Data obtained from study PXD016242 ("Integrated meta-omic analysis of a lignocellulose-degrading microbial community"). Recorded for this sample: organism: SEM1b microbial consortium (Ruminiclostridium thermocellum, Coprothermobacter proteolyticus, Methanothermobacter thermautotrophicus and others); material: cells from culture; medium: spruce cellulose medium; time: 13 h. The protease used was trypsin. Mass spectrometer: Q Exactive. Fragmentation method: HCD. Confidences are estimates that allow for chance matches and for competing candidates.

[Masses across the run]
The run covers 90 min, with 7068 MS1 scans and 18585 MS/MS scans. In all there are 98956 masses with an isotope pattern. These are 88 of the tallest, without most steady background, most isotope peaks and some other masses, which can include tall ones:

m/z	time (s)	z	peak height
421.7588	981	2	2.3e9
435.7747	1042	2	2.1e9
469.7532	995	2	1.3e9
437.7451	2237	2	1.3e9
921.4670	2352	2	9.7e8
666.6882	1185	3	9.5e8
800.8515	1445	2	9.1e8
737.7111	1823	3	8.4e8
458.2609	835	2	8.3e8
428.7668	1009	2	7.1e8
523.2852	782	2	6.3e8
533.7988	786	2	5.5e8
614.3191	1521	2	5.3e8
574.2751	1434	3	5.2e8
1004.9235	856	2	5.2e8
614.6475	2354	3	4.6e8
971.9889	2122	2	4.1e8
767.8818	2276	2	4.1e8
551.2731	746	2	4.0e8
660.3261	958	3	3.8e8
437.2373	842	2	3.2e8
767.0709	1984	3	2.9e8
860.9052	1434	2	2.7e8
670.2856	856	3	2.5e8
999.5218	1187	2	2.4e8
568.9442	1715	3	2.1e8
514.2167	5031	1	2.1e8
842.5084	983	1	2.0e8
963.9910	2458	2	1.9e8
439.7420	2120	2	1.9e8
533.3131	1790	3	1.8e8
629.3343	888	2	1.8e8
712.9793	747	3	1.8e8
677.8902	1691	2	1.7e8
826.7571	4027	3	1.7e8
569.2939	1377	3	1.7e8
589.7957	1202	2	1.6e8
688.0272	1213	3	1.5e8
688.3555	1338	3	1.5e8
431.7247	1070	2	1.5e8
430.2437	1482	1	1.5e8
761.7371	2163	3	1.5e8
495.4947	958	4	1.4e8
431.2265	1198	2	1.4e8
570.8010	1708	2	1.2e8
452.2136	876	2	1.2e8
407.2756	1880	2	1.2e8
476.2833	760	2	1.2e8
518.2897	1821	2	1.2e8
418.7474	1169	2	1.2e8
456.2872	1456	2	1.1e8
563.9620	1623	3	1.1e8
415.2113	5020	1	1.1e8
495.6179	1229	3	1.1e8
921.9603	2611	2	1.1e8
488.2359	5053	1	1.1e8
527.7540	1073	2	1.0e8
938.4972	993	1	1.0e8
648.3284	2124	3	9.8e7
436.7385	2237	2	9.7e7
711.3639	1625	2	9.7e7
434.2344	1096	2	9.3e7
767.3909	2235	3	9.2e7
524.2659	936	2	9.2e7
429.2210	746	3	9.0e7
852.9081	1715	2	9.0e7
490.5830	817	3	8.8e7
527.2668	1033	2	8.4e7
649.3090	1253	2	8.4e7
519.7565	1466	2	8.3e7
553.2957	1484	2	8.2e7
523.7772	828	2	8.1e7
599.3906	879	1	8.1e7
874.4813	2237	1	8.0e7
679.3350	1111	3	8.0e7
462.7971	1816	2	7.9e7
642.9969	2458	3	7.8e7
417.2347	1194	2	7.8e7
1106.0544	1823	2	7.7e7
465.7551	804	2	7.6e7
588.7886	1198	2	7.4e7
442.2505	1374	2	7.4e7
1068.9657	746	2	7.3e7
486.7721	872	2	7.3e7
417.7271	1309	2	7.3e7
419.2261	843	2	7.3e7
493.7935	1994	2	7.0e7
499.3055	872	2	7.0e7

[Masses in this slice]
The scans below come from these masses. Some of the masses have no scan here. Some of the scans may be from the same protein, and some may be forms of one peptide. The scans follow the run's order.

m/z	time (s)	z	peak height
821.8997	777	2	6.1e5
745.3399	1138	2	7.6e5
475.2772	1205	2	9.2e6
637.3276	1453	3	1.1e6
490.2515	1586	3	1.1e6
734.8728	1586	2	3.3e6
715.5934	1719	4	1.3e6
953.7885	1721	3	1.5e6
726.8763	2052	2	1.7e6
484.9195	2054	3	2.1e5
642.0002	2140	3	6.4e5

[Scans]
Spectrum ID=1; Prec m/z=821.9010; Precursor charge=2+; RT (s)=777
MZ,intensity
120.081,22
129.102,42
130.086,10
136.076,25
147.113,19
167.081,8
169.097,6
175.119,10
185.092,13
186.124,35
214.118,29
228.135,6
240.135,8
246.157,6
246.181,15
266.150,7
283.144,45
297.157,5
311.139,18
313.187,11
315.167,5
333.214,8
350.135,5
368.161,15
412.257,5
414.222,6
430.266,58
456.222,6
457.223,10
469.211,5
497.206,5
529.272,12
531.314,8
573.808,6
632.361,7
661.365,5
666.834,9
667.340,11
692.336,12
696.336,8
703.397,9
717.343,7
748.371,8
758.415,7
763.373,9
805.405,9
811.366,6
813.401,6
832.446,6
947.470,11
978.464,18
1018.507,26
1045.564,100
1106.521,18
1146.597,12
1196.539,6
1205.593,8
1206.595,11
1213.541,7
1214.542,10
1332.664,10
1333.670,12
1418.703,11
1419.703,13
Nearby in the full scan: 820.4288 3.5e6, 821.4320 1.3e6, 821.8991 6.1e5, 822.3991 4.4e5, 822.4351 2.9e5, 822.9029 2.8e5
Labelled peaks:
- 147.113: y1
- 246.181: y2
- 333.214: y3
- 430.266: y4
- 531.314: y5
- 632.361: y6
- 703.397: y7
- 832.446: y8
- 947.470: y9
- 1018.507: y10
- 1146.597: y11
- 573.808: y11(2+)
- 1332.664: y13
- 666.834: y13(2+)
- 748.371: y14(2+)
- 311.139: b2
- 368.161: b3
- 497.206: b4
- 696.336: b6
- 811.366: b7
- 1213.541: b11
- 129.102: y1-18
- 130.086: y1-17
- 412.257: y4-18
- 283.144: a2
- 469.211: a4
- 167.081: internal PS-18
- 185.092: internal PS
- 297.157: internal GEK-18
- 315.167: internal GEK
- 350.135: internal YGE
- 120.081: immonium F
- 136.076: immonium Y
- 667.340: y13(2+) isotope
- 1333.670: y13 isotope
Interpretation: FYGEKADEATTPSVK (prob. 99%)

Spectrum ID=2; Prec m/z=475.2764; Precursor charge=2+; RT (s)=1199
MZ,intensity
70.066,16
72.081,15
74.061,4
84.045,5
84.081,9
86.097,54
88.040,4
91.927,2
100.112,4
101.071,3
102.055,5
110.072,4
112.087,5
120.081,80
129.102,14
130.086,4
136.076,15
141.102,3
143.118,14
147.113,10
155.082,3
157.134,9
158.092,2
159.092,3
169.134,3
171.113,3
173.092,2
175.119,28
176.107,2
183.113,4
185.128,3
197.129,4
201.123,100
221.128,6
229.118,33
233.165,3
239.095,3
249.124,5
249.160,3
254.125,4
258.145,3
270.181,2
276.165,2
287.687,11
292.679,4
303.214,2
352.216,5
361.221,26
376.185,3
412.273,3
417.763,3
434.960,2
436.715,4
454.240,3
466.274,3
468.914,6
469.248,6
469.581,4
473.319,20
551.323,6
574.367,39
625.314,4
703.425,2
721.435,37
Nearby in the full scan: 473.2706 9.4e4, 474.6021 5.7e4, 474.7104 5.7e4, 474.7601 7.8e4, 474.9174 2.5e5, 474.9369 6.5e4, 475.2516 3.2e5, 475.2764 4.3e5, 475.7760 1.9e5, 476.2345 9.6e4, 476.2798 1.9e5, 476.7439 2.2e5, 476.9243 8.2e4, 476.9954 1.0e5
Labelled peaks:
- 175.119: y1
- 303.214: y2
- 473.319: y4
- 574.367: y5
- 287.687: y5(2+)
- 721.435: y6
- 361.221: y6(2+)
- 417.763: y7(2+)
- 229.118: b2
- 376.185: b3
- 158.092: y1-17
- 703.425: y6-18
- 352.216: y6-18(2+)
- 88.040: a1
- 201.123: a2
- 466.274: prec-18(2+)
- 143.118: internal GL-28
- 171.113: internal GL
- 221.128: internal FT-28
- 249.124: internal FT
- 74.061: immonium T
- 84.081: immonium K-17
- 86.097: immonium L/I
- 112.087: immonium R-17
- 120.081: immonium F
Interpretation: DLFTGLKR (prob. 90%)

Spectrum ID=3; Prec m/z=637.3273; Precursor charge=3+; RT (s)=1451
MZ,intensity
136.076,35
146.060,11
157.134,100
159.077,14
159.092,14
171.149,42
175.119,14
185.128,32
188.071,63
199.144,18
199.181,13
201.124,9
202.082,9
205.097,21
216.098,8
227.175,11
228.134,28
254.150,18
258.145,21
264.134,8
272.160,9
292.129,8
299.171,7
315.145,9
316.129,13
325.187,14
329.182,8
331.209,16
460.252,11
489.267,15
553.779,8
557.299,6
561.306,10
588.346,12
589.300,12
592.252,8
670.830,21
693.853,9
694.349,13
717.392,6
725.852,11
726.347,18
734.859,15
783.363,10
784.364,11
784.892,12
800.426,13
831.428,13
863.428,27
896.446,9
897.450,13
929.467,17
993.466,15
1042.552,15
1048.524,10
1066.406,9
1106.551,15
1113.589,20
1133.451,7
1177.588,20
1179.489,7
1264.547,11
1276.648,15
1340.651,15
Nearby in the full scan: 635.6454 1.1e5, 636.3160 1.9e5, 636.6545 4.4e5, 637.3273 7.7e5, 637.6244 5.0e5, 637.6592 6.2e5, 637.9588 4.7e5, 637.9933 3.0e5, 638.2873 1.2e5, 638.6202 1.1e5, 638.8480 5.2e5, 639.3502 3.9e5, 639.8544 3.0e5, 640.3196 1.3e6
Labelled peaks:
- 175.119: y1
- 331.209: y3
- 460.252: y4
- 588.346: y5
- 717.392: y6
- 993.466: y8
- 1106.551: y9
- 553.779: y9(2+)
- 1177.588: y10
- 589.300: y10(2+)
- 1340.651: y11
- 670.830: y11(2+)
- 734.859: y12(2+)
- 863.428: y15(2+)
- 185.128: b2
- 272.160: b3
- 800.426: y7-64
- 929.467: y8-64
- 1042.552: y9-64
- 1113.589: y10-64
- 557.299: y10-64(2+)
- 1276.648: y11-64
- 726.347: y12-17(2+)
- 831.428: y15-64(2+)
- 254.150: b3-18
- 325.187: b4-18
- 157.134: a2
- 159.077: internal SA
- 201.124: internal IS
- 228.134: internal VQ
- 258.145: internal EK
- 264.134: internal QY-28
- 292.129: internal QY
- 299.171: internal AVQ
- 136.076: immonium Y
Interpretation: AISAVQYALEM[Oxidation]EKEGVR (prob. 99%)

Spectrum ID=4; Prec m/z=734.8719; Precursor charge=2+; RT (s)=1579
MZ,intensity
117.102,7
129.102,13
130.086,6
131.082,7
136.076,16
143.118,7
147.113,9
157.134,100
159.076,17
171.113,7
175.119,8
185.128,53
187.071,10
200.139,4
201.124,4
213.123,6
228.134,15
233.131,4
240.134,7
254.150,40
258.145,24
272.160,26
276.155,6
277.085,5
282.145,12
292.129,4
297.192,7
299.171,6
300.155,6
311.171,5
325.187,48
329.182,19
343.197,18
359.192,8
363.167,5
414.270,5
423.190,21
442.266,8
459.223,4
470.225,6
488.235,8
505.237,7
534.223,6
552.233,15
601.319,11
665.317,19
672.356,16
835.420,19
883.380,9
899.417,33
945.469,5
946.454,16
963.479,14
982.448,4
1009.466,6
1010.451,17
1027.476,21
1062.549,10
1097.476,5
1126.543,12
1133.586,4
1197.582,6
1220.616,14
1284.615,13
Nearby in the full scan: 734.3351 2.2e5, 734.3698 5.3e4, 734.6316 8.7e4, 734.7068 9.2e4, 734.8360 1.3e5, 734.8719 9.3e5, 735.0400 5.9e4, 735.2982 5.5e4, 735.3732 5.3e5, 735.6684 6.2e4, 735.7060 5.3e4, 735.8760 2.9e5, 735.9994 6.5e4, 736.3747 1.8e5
Relative to scan 3, the neutral mass is about 441.23 Da lighter. Shared peaks include scan 3's b2 and b3. Moved by the same mass: scan 3's y5 to 147.113 (y1 here), y6 to 276.155 (y2 here), y8 to 552.233 (y4 here), y9 to 665.317 (y5 here), y11 to 899.417 (y7 here).
Labelled peaks:
- 147.113: y1
- 276.155: y2
- 423.190: y3
- 552.233: y4
- 665.317: y5
- 899.417: y7
- 1027.476: y8
- 1126.543: y9
- 1197.582: y10
- 1284.615: y11
- 185.128: b2
- 272.160: b3
- 343.197: b4
- 442.266: b5
- 129.102: y1-18
- 130.086: y1-17
- 258.145: y2-18
- 359.192: y3-64
- 488.235: y4-64
- 534.223: y4-18
- 601.319: y5-64
- 672.356: y6-64
- 835.420: y7-64
- 963.479: y8-64
- 1009.466: y8-18
- 1010.451: y8-17
- 505.237: y8-18(2+)
- 1062.549: y9-64
- 1133.586: y10-64
- 1220.616: y11-64
- 254.150: b3-18
- 325.187: b4-18
- 157.134: a2
- 414.270: a5
- 131.082: internal SA-28
- 143.118: internal AV-28
- 159.076: internal SA
- 171.113: internal AV
- 200.139: internal VQ-28
- 201.124: internal IS
- 228.134: internal VQ
- 277.085: internal EM[Oxidation]
- 292.129: internal QY
- 299.171: internal AVQ
- 363.167: internal QYA
- 136.076: immonium Y
Interpretation: AISAVQYALEM[Oxidation]EK (prob. 99%)

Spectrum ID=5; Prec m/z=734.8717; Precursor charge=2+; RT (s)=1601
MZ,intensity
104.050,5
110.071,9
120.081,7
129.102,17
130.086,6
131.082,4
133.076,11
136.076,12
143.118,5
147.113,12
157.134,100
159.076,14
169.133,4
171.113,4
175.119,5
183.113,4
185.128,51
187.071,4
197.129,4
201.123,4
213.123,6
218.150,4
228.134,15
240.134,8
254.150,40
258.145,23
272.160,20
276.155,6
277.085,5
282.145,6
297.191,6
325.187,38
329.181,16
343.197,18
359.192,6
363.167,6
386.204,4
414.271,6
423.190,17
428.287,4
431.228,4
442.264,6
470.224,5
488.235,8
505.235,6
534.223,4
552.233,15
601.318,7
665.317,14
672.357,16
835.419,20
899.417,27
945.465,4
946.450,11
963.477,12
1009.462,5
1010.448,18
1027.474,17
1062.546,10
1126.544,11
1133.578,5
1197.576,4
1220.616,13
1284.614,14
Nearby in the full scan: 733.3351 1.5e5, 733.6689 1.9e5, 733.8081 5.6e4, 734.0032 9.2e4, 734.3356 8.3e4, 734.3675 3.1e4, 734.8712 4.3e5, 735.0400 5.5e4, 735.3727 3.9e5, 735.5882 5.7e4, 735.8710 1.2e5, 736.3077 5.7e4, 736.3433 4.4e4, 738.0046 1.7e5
Same precursor as scan 4 and at about the same time. The peaks in common include that scan's y3, y4, y5, y7, y8, y9, y10 and y11.
Labelled peaks:
- 147.113: y1
- 276.155: y2
- 423.190: y3
- 552.233: y4
- 665.317: y5
- 899.417: y7
- 1027.474: y8
- 1126.544: y9
- 1197.576: y10
- 1284.614: y11
- 185.128: b2
- 272.160: b3
- 343.197: b4
- 442.264: b5
- 129.102: y1-18
- 130.086: y1-17
- 258.145: y2-18
- 359.192: y3-64
- 488.235: y4-64
- 534.223: y4-18
- 601.318: y5-64
- 672.357: y6-64
- 835.419: y7-64
- 963.477: y8-64
- 1009.462: y8-18
- 1010.448: y8-17
- 505.235: y8-18(2+)
- 1062.546: y9-64
- 1133.578: y10-64
- 1220.616: y11-64
- 254.150: b3-18
- 325.187: b4-18
- 157.134: a2
- 414.271: a5
- 131.082: internal SA-28
- 143.118: internal AV-28
- 159.076: internal SA
- 171.113: internal AV
- 183.113: internal IS-18
- 201.123: internal IS
- 228.134: internal VQ
- 277.085: internal EM[Oxidation]
- 363.167: internal QYA
- 386.204: internal SAVQ
- 136.076: immonium Y
Interpretation: AISAVQYALEM[Oxidation]EK (prob. 99%)

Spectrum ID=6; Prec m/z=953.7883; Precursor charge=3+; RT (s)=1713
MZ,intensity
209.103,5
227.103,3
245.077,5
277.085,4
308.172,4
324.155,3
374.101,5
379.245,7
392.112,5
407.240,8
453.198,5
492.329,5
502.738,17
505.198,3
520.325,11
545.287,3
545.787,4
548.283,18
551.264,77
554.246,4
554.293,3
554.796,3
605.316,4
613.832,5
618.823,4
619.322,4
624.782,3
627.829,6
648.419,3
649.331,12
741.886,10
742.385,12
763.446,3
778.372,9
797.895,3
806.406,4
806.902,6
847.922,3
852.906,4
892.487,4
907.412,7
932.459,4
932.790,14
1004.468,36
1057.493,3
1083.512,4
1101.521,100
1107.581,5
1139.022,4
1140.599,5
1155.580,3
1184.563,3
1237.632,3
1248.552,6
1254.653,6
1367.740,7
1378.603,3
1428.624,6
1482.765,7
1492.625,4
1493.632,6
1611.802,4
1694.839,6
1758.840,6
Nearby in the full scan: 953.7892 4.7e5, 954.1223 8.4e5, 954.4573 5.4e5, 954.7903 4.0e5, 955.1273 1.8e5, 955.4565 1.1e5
Labelled peaks:
- 548.283: y4
- 649.331: y5
- 778.372: y6
- 907.412: y7
- 1004.468: y8
- 502.738: y8(2+)
- 1101.521: y9
- 551.264: y9(2+)
- 1248.552: y10
- 624.782: y10(2+)
- 1492.625: y12
- 407.240: b4
- 520.325: b5
- 648.419: b6
- 763.446: b7
- 892.487: b8
- 1107.581: b10
- 554.293: b10(2+)
- 1254.653: b11
- 627.829: b11(2+)
- 1367.740: b12
- 1482.765: b13
- 741.886: b13(2+)
- 1611.802: b14
- 806.406: b14(2+)
- 1758.840: b15
- 1083.512: y9-18
- 1184.563: y10-64
- 1428.624: y12-64
- 545.287: b10-18(2+)
- 1237.632: b11-17
- 618.823: b11-18(2+)
- 797.895: b14-17(2+)
- 1694.839: b15-64
- 379.245: a4
- 492.329: a5
- 932.459: prec-64(3+)
- 227.103: internal PE
- 245.077: internal DE
- 277.085: internal EM[Oxidation]
- 308.172: internal LGH
- 324.155: internal PPE
- 374.101: internal DEM[Oxidation]-18
- 392.112: internal DEM[Oxidation]
- 453.198: internal PPEE
- 505.198: internal LDEM[Oxidation]
- 554.246: internal PPEET
- 545.787: b10-18(2+) isotope
- 554.796: b10(2+) isotope
- 619.322: b11-18(2+) isotope
- 742.385: b13(2+) isotope
- 806.902: b14(2+) isotope
- 1493.632: y12 isotope
Interpretation: VLGHLKDENTFLDEM[Oxidation]PPEETPFER (prob. 99%)

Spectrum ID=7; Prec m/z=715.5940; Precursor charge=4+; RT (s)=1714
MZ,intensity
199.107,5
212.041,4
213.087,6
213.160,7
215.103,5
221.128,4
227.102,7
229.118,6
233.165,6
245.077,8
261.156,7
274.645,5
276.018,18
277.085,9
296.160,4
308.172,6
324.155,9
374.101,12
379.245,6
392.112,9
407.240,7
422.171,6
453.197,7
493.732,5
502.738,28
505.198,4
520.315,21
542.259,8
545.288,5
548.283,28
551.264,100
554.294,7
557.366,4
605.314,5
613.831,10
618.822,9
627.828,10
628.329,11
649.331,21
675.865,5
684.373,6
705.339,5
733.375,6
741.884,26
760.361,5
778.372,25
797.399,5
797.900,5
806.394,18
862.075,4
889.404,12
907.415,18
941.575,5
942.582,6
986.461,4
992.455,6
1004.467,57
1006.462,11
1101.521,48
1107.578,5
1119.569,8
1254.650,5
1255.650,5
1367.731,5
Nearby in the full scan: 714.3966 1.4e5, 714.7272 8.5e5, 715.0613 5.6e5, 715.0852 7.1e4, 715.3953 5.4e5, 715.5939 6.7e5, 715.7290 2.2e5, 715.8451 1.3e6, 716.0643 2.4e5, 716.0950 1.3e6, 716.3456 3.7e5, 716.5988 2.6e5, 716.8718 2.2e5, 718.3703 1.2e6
Same neutral mass as scan 6, in a different charge state and at about the same time. Recurring here: that scan's y4, y5, y6, y7, y8, y8(2+), y9 and y9(2+).
Labelled peaks:
- 548.283: y4
- 274.645: y4(2+)
- 649.331: y5
- 778.372: y6
- 907.415: y7
- 1004.467: y8
- 502.738: y8(2+)
- 1101.521: y9
- 551.264: y9(2+)
- 213.160: b2
- 407.240: b4
- 1107.578: b10
- 554.294: b10(2+)
- 1254.650: b11
- 627.828: b11(2+)
- 1367.731: b12
- 684.373: b12(2+)
- 741.884: b13(2+)
- 760.361: y6-18
- 889.404: y7-18
- 986.461: y8-18
- 493.732: y8-18(2+)
- 542.259: y9-18(2+)
- 545.288: b10-18(2+)
- 618.822: b11-18(2+)
- 733.375: b13-17(2+)
- 797.399: b14-18(2+)
- 379.245: a4
- 199.107: internal TP
- 227.102: internal PE
- 229.118: internal LD
- 245.077: internal DE
- 277.085: internal EM[Oxidation]
- 308.172: internal LGH
- 324.155: internal PPE
- 374.101: internal DEM[Oxidation]-18
- 392.112: internal DEM[Oxidation]
- 453.197: internal PPEE
- 505.198: internal LDEM[Oxidation]
- 628.329: b11(2+) isotope
- 797.900: b14-18(2+) isotope
- 1255.650: b11 isotope
Interpretation: VLGHLKDENTFLDEM[Oxidation]PPEETPFER (prob. 99%)

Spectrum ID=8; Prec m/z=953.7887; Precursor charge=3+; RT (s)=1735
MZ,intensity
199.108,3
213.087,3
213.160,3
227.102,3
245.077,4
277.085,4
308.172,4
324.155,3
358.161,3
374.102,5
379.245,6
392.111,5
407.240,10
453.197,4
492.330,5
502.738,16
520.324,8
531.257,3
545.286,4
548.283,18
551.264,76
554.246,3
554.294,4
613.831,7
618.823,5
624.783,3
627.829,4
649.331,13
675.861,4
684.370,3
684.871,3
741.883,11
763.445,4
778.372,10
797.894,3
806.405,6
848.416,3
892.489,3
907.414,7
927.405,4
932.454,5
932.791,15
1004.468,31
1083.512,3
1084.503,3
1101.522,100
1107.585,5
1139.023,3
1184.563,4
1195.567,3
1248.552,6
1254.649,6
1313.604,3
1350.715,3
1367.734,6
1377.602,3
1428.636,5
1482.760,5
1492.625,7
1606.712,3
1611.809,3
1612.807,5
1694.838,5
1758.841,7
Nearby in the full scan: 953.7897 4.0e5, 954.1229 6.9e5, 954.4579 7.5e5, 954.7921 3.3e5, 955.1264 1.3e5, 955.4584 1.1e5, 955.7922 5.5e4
Same precursor as scan 6 and at about the same time. The peaks in common include scan 6's y7, y8, y8(2+), y9, y9(2+), y10, y10(2+) and y12.
Labelled peaks:
- 548.283: y4
- 649.331: y5
- 778.372: y6
- 907.414: y7
- 1004.468: y8
- 502.738: y8(2+)
- 1101.522: y9
- 551.264: y9(2+)
- 1248.552: y10
- 624.783: y10(2+)
- 1377.602: y11
- 1492.625: y12
- 213.160: b2
- 407.240: b4
- 520.324: b5
- 763.445: b7
- 892.489: b8
- 1107.585: b10
- 554.294: b10(2+)
- 1254.649: b11
- 627.829: b11(2+)
- 1367.734: b12
- 684.370: b12(2+)
- 1482.760: b13
- 741.883: b13(2+)
- 1611.809: b14
- 806.405: b14(2+)
- 1758.841: b15
- 531.257: y4-17
- 1083.512: y9-18
- 1084.503: y9-17
- 1184.563: y10-64
- 1313.604: y11-64
- 1428.636: y12-64
- 545.286: b10-18(2+)
- 618.823: b11-18(2+)
- 1350.715: b12-17
- 675.861: b12-17(2+)
- 797.894: b14-17(2+)
- 1694.838: b15-64
- 379.245: a4
- 492.330: a5
- 932.454: prec-64(3+)
- 199.108: internal TP
- 227.102: internal PE
- 245.077: internal DE
- 277.085: internal EM[Oxidation]
- 308.172: internal LGH
- 324.155: internal PPE
- 358.161: internal LDE
- 374.102: internal DEM[Oxidation]-18
- 392.111: internal DEM[Oxidation]
- 453.197: internal PPEE
- 554.246: internal PPEET
- 684.871: b12(2+) isotope
- 932.791: prec-64(3+) isotope
- 1612.807: b14 isotope
Interpretation: VLGHLKDENTFLDEM[Oxidation]PPEETPFER (prob. 99%)

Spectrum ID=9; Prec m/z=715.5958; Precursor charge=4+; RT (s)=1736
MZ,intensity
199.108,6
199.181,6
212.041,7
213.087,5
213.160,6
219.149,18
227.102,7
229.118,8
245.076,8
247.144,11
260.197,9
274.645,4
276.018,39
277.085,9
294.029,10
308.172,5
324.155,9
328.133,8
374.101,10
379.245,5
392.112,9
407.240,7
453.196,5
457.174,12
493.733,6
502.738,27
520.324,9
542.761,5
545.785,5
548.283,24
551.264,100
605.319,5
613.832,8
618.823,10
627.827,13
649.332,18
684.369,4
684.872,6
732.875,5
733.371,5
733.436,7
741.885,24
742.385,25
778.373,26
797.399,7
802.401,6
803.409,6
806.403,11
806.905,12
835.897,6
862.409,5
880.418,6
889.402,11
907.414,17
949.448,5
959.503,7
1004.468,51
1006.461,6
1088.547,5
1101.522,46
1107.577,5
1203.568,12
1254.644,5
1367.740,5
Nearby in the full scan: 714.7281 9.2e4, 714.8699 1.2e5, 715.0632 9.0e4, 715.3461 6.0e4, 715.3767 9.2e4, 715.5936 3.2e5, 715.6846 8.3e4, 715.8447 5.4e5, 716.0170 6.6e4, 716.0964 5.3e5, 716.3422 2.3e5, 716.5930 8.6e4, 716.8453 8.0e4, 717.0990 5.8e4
Same precursor as scan 7 and at about the same time. The peaks in common include scan 7's y4(2+), y5, y6, y7, y8, y8(2+), y9 and y9(2+).
Labelled peaks:
- 548.283: y4
- 274.645: y4(2+)
- 649.332: y5
- 778.373: y6
- 907.414: y7
- 1004.468: y8
- 502.738: y8(2+)
- 1101.522: y9
- 551.264: y9(2+)
- 213.160: b2
- 407.240: b4
- 520.324: b5
- 1107.577: b10
- 1254.644: b11
- 627.827: b11(2+)
- 1367.740: b12
- 684.369: b12(2+)
- 741.885: b13(2+)
- 806.403: b14(2+)
- 889.402: y7-18
- 493.733: y8-18(2+)
- 545.785: b10-17(2+)
- 618.823: b11-18(2+)
- 732.875: b13-18(2+)
- 733.371: b13-17(2+)
- 797.399: b14-18(2+)
- 379.245: a4
- 199.108: internal TP
- 227.102: internal PE
- 229.118: internal LD
- 245.076: internal DE
- 277.085: internal EM[Oxidation]
- 308.172: internal LGH
- 324.155: internal PPE
- 374.101: internal DEM[Oxidation]-18
- 392.112: internal DEM[Oxidation]
- 453.196: internal PPEE
- 684.872: b12(2+) isotope
- 742.385: b13(2+) isotope
- 806.905: b14(2+) isotope
Interpretation: VLGHLKDENTFLDEM[Oxidation]PPEETPFER (prob. 99%)

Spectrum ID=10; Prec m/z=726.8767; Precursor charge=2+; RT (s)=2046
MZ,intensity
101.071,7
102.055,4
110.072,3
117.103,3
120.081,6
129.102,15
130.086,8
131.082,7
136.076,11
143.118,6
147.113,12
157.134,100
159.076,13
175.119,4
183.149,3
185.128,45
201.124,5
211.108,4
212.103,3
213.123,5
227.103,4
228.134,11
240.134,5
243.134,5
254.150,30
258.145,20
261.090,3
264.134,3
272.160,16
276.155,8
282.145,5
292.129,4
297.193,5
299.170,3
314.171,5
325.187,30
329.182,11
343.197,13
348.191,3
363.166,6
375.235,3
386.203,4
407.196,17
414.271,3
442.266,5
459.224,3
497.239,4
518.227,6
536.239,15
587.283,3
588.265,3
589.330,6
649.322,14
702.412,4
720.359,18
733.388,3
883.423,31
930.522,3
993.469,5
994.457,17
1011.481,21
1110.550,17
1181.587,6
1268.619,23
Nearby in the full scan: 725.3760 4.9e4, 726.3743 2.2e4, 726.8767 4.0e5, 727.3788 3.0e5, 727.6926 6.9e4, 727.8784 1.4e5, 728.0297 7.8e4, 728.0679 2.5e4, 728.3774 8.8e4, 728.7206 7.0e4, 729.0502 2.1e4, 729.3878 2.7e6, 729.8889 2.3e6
Against scan 5, the neutral mass is about 15.99 Da lighter. The peaks in common include that scan's b2, b3, b4, b5, y1 and y2. Shifted by that mass: that scan's y3 to 407.196, y4 to 536.239, y5 to 649.322, y7 to 883.423, y8 to 1011.481.
Labelled peaks:
- 147.113: y1
- 276.155: y2
- 407.196: y3
- 536.239: y4
- 649.322: y5
- 720.359: y6
- 883.423: y7
- 1011.481: y8
- 1110.550: y9
- 1181.587: y10
- 1268.619: y11
- 185.128: b2
- 272.160: b3
- 343.197: b4
- 442.266: b5
- 733.388: b7
- 129.102: y1-18
- 130.086: y1-17
- 258.145: y2-18
- 518.227: y4-18
- 993.469: y8-18
- 994.457: y8-17
- 497.239: y8-18(2+)
- 254.150: b3-18
- 325.187: b4-18
- 157.134: a2
- 414.271: a5
- 131.082: internal SA-28
- 159.076: internal SA
- 201.124: internal IS
- 228.134: internal VQ
- 243.134: internal LE
- 261.090: internal EM
- 264.134: internal QY-28
- 292.129: internal QY
- 299.170: internal AVQ
- 314.171: internal ALE
- 348.191: internal YAL
- 363.166: internal QYA
- 386.203: internal SAVQ
- 101.071: immonium Q
- 102.055: immonium E
- 136.076: immonium Y
Interpretation: AISAVQYALEMEK (prob. 99%)

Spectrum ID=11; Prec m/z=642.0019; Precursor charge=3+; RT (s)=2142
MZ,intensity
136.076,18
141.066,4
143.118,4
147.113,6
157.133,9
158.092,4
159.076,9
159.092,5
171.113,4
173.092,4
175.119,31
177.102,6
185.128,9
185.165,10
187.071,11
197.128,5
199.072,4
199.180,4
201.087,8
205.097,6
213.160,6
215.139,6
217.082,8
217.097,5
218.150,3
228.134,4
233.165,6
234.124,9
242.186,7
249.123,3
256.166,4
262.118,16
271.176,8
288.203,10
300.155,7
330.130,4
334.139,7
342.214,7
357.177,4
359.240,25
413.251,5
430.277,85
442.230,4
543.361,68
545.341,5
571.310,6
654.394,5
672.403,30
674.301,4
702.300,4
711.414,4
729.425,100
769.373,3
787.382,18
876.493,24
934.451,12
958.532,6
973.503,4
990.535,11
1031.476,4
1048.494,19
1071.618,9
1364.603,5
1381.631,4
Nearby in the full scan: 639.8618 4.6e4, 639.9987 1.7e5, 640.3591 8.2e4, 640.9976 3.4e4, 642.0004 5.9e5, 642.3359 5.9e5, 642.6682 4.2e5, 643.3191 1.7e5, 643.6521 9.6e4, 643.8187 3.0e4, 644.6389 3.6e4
Labelled peaks:
- 175.119: y1
- 288.203: y2
- 359.240: y3
- 430.277: y4
- 543.361: y5
- 672.403: y6
- 729.425: y7
- 876.493: y8
- 990.535: y9
- 242.186: b2
- 571.310: b5
- 787.382: b7
- 934.451: b8
- 1048.494: b9
- 1381.631: b12
- 158.092: y1-17
- 271.176: y2-17
- 342.214: y3-17
- 413.251: y4-17
- 654.394: y6-18
- 711.414: y7-18
- 973.503: y9-17
- 769.373: b7-18
- 1031.476: b9-17
- 1364.603: b12-17
- 157.133: internal IA-28
- 159.076: internal GE-28
- 173.092: internal AE-28
- 177.102: internal FG-28
- 185.128: internal IA
- 187.071: internal GE
- 199.072: internal ES-18
- 201.087: internal AE
- 205.097: internal FG
- 217.082: internal ES
- 234.124: internal FN-28
- 256.166: internal IAA
- 262.118: internal FN
- 300.155: internal GEI
- 330.130: internal AEE
- 334.139: internal FGE
Interpretation: LKAEESEFNFGEIAALR (prob. 99%)

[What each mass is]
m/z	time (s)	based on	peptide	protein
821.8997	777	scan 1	FYGEKADEATTPSVK	Rubrerythrin diiron-binding domain-containing protein (B5Y9K0)
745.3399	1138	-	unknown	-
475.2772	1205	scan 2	DLFTGLKR	Rubrerythrin diiron-binding domain-containing protein (B5Y9K0)
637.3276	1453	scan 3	AISAVQYALEM[Oxidation]EKEGVR	Rubrerythrin diiron-binding domain-containing protein (B5Y9K0)
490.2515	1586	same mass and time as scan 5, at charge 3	AISAVQYALEM[Oxidation]EK	Rubrerythrin diiron-binding domain-containing protein (B5Y9K0)
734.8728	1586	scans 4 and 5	AISAVQYALEM[Oxidation]EK	Rubrerythrin diiron-binding domain-containing protein (B5Y9K0)
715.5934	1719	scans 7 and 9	VLGHLKDENTFLDEM[Oxidation]PPEETPFER	Rubrerythrin diiron-binding domain-containing protein (B5Y9K0)
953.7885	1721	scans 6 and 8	VLGHLKDENTFLDEM[Oxidation]PPEETPFER	Rubrerythrin diiron-binding domain-containing protein (B5Y9K0)
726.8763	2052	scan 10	AISAVQYALEMEK	Rubrerythrin diiron-binding domain-containing protein (B5Y9K0)
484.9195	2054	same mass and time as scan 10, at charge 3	AISAVQYALEMEK	Rubrerythrin diiron-binding domain-containing protein (B5Y9K0)
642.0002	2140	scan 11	LKAEESEFNFGEIAALR	Rubrerythrin diiron-binding domain-containing protein (B5Y9K0)

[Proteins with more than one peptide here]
- Scans 1, 2, 3, 4, 5, 6, 7, 8, 9, 10 and 11: 6 peptides of Rubrerythrin diiron-binding domain-containing protein (COPRO5265_1139, B5Y9K0, Coprothermobacter proteolyticus). These scans cover residues 6-45 and 57-97 of its 161 residues.